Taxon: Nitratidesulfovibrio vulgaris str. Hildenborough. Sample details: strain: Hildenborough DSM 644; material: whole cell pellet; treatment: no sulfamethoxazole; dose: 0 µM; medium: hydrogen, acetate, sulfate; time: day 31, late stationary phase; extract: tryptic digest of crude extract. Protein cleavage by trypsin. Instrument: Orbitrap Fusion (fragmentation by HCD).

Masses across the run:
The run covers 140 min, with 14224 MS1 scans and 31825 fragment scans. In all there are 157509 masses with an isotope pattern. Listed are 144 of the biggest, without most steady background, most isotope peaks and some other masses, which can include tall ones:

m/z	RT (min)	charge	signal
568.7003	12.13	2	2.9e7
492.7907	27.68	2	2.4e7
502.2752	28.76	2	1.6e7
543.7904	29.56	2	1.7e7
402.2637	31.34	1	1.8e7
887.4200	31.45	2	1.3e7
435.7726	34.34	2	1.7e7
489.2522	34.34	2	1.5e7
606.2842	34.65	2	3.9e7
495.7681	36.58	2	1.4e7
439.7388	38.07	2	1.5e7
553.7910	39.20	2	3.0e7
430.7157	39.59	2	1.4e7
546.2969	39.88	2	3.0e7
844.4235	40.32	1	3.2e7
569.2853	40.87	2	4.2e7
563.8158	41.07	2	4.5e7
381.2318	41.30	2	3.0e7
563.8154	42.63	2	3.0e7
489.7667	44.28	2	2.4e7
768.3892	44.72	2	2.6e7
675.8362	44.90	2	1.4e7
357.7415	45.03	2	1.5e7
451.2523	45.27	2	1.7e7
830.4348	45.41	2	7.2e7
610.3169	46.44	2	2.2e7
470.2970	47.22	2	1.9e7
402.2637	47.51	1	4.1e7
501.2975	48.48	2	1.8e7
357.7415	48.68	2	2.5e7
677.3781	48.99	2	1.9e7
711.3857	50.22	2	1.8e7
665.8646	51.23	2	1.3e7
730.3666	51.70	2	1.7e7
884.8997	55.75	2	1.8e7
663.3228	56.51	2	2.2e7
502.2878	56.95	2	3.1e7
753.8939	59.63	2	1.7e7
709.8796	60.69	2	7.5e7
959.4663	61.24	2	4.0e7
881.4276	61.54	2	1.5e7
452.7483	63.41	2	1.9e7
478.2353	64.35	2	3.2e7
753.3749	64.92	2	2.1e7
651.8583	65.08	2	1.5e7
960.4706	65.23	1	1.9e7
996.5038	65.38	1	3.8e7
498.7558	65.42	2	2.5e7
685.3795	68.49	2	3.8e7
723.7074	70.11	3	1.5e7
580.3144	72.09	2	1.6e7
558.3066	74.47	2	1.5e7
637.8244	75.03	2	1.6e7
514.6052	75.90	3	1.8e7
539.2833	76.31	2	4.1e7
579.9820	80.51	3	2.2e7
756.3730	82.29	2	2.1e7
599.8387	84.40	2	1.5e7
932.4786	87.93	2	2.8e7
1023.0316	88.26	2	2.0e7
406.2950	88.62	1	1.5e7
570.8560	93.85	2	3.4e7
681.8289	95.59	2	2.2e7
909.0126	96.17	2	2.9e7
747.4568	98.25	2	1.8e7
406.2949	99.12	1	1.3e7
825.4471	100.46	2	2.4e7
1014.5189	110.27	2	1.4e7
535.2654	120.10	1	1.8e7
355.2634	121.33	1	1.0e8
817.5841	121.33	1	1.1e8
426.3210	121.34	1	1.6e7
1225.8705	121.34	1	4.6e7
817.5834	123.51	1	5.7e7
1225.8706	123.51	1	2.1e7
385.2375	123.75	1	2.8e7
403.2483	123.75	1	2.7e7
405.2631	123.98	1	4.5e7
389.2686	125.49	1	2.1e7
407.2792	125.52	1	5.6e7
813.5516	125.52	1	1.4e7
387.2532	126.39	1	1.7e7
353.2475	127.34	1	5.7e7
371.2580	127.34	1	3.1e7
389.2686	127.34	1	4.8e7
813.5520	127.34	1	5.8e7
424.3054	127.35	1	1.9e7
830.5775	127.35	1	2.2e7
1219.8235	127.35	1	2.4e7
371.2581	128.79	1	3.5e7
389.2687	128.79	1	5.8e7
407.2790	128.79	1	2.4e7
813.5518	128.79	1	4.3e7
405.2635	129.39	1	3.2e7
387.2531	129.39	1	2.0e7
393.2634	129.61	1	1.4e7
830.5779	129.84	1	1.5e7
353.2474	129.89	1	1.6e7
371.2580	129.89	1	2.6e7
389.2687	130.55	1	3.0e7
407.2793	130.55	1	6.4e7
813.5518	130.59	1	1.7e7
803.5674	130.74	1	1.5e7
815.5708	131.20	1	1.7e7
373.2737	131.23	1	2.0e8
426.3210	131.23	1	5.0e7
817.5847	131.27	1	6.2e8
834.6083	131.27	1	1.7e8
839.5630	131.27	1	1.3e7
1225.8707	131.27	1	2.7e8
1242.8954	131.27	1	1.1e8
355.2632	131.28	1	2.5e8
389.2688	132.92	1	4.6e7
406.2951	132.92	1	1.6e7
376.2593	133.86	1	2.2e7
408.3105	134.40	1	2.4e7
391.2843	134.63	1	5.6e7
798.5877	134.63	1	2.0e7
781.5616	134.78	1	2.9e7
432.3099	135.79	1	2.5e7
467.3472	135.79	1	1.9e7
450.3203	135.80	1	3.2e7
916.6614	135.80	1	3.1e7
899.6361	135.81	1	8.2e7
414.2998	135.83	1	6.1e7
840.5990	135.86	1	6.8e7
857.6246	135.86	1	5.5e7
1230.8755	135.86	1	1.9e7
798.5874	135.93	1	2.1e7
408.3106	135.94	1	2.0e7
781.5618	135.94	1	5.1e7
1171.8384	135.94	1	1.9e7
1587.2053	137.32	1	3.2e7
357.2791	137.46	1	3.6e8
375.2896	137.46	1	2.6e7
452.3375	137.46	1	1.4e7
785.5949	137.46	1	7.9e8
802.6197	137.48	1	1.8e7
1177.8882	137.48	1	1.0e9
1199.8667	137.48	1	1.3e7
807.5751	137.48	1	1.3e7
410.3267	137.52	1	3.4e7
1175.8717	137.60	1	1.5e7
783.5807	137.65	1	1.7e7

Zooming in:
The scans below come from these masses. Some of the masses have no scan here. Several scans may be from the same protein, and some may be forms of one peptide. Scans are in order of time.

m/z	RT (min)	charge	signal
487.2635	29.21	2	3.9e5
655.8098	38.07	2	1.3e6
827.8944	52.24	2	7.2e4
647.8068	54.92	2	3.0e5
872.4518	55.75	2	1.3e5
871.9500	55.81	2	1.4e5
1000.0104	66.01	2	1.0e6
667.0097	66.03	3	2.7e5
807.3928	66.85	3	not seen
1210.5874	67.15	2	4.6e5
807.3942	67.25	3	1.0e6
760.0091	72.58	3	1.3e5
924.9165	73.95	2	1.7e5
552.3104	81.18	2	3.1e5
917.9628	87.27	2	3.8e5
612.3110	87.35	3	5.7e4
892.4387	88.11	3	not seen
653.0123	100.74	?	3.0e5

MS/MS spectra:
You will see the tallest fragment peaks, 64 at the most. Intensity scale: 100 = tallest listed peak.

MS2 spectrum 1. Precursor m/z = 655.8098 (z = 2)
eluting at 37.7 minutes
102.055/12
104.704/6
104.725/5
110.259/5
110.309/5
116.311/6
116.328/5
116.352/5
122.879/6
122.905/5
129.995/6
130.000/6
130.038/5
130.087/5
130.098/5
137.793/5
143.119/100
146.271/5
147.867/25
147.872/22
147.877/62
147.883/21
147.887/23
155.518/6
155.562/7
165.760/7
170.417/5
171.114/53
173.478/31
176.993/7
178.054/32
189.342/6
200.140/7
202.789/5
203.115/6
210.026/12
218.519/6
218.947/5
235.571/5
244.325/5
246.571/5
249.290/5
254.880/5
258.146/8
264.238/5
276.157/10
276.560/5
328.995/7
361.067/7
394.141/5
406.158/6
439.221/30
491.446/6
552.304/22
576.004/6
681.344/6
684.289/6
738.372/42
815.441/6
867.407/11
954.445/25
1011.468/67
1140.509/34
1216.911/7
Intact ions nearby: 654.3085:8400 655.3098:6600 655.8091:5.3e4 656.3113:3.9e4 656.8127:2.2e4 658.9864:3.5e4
ID: GLEGSEGELYEK
Reliability: very strong, 99%
Labelled peaks: 102.055: imm(E); 130.087: y(1)-NH3+; 143.119: a(2)+; 171.114: b(2)+; 258.146: y(2)-H2O+; 276.157: y(2)+; 439.221: y(3)+; 552.304: y(4)+; 681.344: y(5)+; 738.372: y(6)+; 867.407: y(7)+; 954.445: y(8)+; 1011.468: y(9)+; 1140.509: y(10)+

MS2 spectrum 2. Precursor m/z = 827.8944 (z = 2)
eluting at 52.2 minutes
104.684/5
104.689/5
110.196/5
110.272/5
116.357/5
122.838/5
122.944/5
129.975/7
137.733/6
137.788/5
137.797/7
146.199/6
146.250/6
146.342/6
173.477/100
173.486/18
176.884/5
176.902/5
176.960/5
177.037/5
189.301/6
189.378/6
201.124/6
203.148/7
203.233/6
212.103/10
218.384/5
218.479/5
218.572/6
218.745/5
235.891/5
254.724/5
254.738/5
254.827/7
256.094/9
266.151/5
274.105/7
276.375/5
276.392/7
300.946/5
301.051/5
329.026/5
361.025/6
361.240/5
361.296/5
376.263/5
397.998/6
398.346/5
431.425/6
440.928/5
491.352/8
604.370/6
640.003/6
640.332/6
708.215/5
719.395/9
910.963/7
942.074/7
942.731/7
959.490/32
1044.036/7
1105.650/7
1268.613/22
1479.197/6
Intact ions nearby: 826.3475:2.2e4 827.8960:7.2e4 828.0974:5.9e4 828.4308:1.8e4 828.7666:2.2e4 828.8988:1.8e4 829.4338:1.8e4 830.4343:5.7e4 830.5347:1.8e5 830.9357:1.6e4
ID: GTDIDGDYVDGSVTLK
Reliability: strong, 90%
Labelled peaks: 256.094: b(3)-H2O+; 274.105: b(3)+; 361.240: y(3)+; 604.370: y(6)+; 719.395: y(7)+; 1268.613: y(12)+

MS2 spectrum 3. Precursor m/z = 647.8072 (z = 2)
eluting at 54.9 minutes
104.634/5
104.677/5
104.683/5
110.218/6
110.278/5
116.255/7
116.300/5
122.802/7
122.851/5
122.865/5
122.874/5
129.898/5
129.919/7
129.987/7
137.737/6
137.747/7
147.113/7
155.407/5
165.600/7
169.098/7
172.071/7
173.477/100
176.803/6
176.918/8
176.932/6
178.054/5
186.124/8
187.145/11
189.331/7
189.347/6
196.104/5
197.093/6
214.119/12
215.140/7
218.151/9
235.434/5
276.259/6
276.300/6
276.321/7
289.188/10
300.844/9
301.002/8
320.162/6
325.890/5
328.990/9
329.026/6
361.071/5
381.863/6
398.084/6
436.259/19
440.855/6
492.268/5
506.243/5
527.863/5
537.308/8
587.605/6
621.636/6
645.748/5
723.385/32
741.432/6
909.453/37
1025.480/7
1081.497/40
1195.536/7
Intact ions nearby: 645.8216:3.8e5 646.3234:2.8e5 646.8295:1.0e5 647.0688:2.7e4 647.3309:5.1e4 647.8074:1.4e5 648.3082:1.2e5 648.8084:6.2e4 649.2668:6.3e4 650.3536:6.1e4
ID: VNGDGEWTFAAK
Reliability: very strong, 99%
Labelled peaks: 147.113: y(1)+; 186.124: a(2)+; 197.093: b(2)-NH3+; 214.119: b(2)+; 218.151: y(2)+; 289.188: y(3)+; 320.162: internal TFA; 436.259: y(4)+; 506.243: internal WTFA; 537.308: y(5)+; 723.385: y(6)+; 909.453: y(8)+; 1081.497: y(10)+; 1195.536: y(11)+

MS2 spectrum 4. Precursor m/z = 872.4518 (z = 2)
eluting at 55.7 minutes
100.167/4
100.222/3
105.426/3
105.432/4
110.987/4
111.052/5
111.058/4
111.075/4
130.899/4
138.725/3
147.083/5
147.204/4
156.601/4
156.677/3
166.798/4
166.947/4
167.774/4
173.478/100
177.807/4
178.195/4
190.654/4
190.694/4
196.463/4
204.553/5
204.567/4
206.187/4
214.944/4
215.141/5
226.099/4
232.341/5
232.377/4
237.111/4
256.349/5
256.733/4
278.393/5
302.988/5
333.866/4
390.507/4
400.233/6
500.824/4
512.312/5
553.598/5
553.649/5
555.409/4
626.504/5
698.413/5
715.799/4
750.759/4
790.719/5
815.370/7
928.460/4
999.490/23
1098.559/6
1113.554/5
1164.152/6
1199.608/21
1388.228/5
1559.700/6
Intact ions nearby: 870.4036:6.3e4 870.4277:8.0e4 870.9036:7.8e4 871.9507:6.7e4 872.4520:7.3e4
ID: LTDTITVAINDGEGPAR via the M+1 peak
Reliability: strong, 90%
Labelled peaks: 215.141: b(2)+; 400.233: y(4)+; 815.370: y(8)+; 928.460: y(9)+; 999.490: y(10)+; 1098.559: y(11)+; 1199.608: y(12)+

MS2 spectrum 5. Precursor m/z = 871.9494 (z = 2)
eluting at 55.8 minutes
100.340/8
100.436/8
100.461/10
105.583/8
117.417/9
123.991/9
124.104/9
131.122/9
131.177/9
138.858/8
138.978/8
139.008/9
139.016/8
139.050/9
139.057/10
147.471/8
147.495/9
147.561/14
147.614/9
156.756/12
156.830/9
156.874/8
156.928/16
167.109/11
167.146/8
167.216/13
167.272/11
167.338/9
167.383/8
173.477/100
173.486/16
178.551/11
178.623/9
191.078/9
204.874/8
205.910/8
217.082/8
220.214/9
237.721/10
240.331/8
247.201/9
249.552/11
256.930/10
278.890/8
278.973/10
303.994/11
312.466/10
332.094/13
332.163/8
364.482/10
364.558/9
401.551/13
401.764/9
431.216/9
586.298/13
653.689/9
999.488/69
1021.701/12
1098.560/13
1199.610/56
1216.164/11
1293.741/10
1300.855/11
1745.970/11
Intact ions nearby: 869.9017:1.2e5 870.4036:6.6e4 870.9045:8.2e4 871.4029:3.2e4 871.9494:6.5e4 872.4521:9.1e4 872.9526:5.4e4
ID: LTDTITVAINDGEGPAR
Reliability: strong, 90%
Labelled peaks: 431.216: b(4)+; 586.298: y(6)+; 999.488: y(10)+; 1098.560: y(11)+; 1199.610: y(12)+

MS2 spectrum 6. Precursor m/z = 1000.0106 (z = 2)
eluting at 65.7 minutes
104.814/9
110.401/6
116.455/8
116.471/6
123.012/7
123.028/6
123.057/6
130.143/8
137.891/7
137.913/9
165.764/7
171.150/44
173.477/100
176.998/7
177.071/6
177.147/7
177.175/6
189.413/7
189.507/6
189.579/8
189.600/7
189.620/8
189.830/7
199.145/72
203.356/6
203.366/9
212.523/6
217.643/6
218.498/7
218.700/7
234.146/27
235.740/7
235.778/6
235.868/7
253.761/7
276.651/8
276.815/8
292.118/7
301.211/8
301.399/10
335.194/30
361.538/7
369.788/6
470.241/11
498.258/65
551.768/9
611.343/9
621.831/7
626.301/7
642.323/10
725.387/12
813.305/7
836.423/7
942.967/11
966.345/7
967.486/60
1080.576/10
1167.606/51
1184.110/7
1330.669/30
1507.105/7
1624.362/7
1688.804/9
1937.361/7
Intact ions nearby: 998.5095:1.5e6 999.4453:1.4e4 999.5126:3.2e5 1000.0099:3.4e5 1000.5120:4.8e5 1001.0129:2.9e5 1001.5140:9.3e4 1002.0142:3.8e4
ID: VVIGGNEYSINQNIYTSK
Reliability: very strong, 99%
Labelled peaks: 171.150: a(2)+; 199.145: b(2)+; 234.146: y(2)+; 335.194: y(3)+; 470.241: internal INQN; 498.258: y(4)+; 611.343: y(5)+; 725.387: y(6)+; 836.423: y(7)-NH3+; 967.486: y(8)+; 1080.576: y(9)+; 1167.606: y(10)+; 1330.669: y(11)+

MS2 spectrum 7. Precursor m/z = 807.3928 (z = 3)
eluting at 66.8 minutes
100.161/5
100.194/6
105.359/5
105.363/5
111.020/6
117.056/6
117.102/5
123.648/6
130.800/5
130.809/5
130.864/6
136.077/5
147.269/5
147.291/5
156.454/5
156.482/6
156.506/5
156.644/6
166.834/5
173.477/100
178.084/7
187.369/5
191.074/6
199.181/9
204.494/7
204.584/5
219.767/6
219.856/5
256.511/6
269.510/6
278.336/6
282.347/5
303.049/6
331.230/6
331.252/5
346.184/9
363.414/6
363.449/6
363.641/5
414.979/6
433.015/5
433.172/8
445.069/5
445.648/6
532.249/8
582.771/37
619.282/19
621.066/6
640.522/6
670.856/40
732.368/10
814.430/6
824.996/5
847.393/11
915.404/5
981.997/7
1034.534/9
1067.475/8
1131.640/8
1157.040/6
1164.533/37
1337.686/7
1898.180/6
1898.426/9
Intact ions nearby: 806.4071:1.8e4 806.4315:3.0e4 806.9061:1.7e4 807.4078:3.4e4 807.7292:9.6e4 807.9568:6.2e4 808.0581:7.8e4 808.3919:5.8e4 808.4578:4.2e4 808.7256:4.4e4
ID: LIASGNVLSNDTAPGYDLSADGNR
Reliability: strong, 90%
Labelled peaks: 136.077: imm(Y); 199.181: a(2)+; 346.184: y(3)+; 433.172: internal PGYD; 532.249: y(5)+; 582.771: y(11)++; 619.282: y(6)+; 732.368: y(7)+; 847.393: y(8)+; 1067.475: y(10)+; 1164.533: y(11)+

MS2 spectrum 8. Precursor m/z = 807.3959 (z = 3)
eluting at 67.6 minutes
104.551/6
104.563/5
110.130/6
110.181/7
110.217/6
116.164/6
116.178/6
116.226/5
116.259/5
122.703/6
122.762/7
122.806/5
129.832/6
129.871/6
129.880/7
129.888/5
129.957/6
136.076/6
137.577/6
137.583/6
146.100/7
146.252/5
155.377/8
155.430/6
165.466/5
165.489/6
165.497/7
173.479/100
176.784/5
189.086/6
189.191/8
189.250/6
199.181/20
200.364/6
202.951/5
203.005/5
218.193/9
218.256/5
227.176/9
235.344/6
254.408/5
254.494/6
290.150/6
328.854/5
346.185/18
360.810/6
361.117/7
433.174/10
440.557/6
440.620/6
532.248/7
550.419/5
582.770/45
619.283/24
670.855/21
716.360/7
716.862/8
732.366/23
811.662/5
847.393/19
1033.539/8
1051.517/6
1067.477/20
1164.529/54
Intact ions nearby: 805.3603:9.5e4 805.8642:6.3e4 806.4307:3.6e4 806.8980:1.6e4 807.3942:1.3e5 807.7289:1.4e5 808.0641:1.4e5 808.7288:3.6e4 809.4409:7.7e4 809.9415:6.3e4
The same precursor as scan 7. Shared peaks include that scan's y(3)+, y(5)+, y(6)+, y(7)+, y(8)+, y(10)+, y(11)+ and y(11)++.
ID: LIASGNVLSNDTAPGYDLSADGNR
Reliability: strong, 90%
Labelled peaks: 136.076: imm(Y); 199.181: a(2)+; 227.176: b(2)+; 346.185: y(3)+; 433.174: internal PGYD; 532.248: y(5)+; 582.770: y(11)++; 619.283: y(6)+; 732.366: y(7)+; 847.393: y(8)+; 1067.477: y(10)+; 1164.529: y(11)+

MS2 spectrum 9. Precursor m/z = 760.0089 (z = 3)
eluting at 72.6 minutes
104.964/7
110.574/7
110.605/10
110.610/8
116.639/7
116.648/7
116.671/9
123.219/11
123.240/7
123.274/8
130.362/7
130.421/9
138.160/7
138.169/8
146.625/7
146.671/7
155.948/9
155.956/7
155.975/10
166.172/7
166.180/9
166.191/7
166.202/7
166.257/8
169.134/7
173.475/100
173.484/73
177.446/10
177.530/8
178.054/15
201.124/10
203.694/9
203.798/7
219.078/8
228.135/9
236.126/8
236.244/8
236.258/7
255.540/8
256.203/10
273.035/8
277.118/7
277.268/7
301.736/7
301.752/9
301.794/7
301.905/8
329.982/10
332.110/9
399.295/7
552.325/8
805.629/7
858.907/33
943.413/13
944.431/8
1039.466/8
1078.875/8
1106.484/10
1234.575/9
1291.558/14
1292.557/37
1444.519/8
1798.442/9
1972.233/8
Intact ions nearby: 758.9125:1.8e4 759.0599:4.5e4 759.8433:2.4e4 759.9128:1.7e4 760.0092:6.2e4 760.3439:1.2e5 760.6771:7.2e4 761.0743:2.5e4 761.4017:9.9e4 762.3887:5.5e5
ID: VTDDMPVAQMDADWVREDGK
Reliability: very weak, 30%
Next best: none of these - moderate, 70%
Labelled peaks: 201.124: b(2)+; 858.907: y(15)++; 1039.466: y(18)++

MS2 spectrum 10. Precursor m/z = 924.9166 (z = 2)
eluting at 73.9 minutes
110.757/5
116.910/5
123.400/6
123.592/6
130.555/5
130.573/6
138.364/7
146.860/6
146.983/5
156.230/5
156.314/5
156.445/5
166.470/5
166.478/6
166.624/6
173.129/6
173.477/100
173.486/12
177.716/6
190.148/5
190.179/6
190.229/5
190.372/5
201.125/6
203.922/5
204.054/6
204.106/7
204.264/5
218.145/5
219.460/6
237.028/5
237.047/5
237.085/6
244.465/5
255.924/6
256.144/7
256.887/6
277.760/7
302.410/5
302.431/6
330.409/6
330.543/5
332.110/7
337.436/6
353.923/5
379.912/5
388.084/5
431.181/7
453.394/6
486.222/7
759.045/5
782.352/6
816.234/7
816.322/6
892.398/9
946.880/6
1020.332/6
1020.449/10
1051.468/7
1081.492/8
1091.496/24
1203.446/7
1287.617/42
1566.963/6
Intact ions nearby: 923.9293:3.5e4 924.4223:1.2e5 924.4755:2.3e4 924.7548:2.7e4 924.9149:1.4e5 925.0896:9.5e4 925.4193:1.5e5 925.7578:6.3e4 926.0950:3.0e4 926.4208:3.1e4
ID: VTDDMPVAQMDADWVR
Reliability: strong, 90%
Labelled peaks: 173.129: a(2)+; 201.125: b(2)+; 431.181: b(4)+; 892.398: y(7)+; 1020.449: y(8)+; 1091.496: y(9)+; 1287.617: y(11)+

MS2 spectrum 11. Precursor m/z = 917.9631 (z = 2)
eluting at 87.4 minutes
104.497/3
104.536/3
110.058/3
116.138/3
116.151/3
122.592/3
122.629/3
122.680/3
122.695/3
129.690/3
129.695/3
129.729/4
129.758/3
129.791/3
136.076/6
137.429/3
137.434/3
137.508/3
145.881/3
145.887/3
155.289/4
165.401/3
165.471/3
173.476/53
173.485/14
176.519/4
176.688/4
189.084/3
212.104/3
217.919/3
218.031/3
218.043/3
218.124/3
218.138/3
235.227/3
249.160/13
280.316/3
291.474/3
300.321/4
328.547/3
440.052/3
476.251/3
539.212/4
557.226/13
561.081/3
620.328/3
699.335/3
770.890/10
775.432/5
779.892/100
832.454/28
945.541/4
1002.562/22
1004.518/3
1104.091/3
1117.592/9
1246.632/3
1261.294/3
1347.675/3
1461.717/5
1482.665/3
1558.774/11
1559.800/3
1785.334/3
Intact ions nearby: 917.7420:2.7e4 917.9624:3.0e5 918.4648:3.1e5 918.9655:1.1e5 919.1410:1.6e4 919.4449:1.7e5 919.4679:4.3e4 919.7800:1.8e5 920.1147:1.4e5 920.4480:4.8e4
ID: YLPGGTEDGLGSLVTAER
Reliability: very strong, 99%
Labelled peaks: 136.076: imm(Y); 212.104: internal PGG; 249.160: a(2)+; 476.251: y(4)+; 557.226: internal PGGTED; 770.890: y(16)-H2O++; 775.432: y(7)+; 779.892: y(16)++; 832.454: y(8)+; 945.541: y(9)+; 1002.562: y(10)+; 1117.592: y(11)+; 1246.632: y(12)+; 1347.675: y(13)+; 1461.717: y(15)+; 1558.774: y(16)+

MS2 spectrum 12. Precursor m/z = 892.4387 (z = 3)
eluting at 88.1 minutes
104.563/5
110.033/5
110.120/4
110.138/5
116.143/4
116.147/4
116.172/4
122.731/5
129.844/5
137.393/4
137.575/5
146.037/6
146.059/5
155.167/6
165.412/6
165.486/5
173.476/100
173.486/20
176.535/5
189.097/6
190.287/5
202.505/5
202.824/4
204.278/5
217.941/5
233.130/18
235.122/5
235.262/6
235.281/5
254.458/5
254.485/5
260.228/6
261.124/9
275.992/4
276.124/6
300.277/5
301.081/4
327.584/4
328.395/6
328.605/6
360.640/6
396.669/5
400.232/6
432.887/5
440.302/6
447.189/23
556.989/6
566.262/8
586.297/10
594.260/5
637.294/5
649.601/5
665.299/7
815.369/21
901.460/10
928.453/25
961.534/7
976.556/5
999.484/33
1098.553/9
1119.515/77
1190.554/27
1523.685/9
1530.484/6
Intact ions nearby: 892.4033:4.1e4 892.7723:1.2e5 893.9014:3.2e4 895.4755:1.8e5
Compared with scan 5, the neutral mass is about 932.41 Da heavier. The peaks in common include scan 5's y(6)+, y(10)+ and y(11)+.
ID: ITDSDGDTKLTDTITVAINDGEGPAR
Reliability: weak, 60%
Next best: none of these - weak, 40%
Labelled peaks: 400.232: y(4)+; 586.297: y(6)+; 815.369: y(8)+; 928.453: y(9)+; 999.484: y(10)+; 1098.553: y(11)+

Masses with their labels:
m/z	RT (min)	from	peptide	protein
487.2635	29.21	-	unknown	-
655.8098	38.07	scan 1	GLEGSEGELYEK	Hemolysin-type calcium-binding repeat protein (Q72DB7)
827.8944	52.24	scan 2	GTDIDGDYVDGSVTLK	Hemolysin-type calcium-binding repeat protein (Q72DB7)
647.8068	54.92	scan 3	VNGDGEWTFAAK	Hemolysin-type calcium-binding repeat protein (Q72DB7)
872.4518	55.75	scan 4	LTDTITVAINDGEGPAR via the M+1 peak	Hemolysin-type calcium-binding repeat protein (Q72DB7)
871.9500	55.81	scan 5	LTDTITVAINDGEGPAR	Hemolysin-type calcium-binding repeat protein (Q72DB7)
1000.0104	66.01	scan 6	VVIGGNEYSINQNIYTSK	Hemolysin-type calcium-binding repeat protein (Q72DB7)
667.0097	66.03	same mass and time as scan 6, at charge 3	VVIGGNEYSINQNIYTSK	Hemolysin-type calcium-binding repeat protein (Q72DB7)
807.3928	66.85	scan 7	LIASGNVLSNDTAPGYDLSADGNR	Hemolysin-type calcium-binding repeat protein (Q72DB7)
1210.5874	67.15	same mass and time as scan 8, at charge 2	LIASGNVLSNDTAPGYDLSADGNR	Hemolysin-type calcium-binding repeat protein (Q72DB7)
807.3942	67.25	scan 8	LIASGNVLSNDTAPGYDLSADGNR	Hemolysin-type calcium-binding repeat protein (Q72DB7)
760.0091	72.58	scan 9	VTDDMPVAQMDADWVREDGK (only a guess)	Hemolysin-type calcium-binding repeat protein (Q72DB7), if the peptide is right
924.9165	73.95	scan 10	VTDDMPVAQMDADWVR	Hemolysin-type calcium-binding repeat protein (Q72DB7)
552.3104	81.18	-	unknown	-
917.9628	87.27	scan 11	YLPGGTEDGLGSLVTAER	Hemolysin-type calcium-binding repeat protein (Q72DB7)
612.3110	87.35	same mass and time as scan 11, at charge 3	YLPGGTEDGLGSLVTAER	Hemolysin-type calcium-binding repeat protein (Q72DB7)
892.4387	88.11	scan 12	ITDSDGDTKLTDTITVAINDGEGPAR (uncertain)	Hemolysin-type calcium-binding repeat protein (Q72DB7), if the peptide is right
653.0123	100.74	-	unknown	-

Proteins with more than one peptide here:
- Scans 1, 2, 3, 4, 5, 6, 7, 8, 10 and 11: 8 peptides of Hemolysin-type calcium-binding repeat protein (DVU_1012, Q72DB7). These scans cover residues 1038-1055, 1060-1071, 1097-1113, 1239-1270, 1275-1298 and 1391-1420 of its 3038 residues. Scans 9 and 12 may belong here too.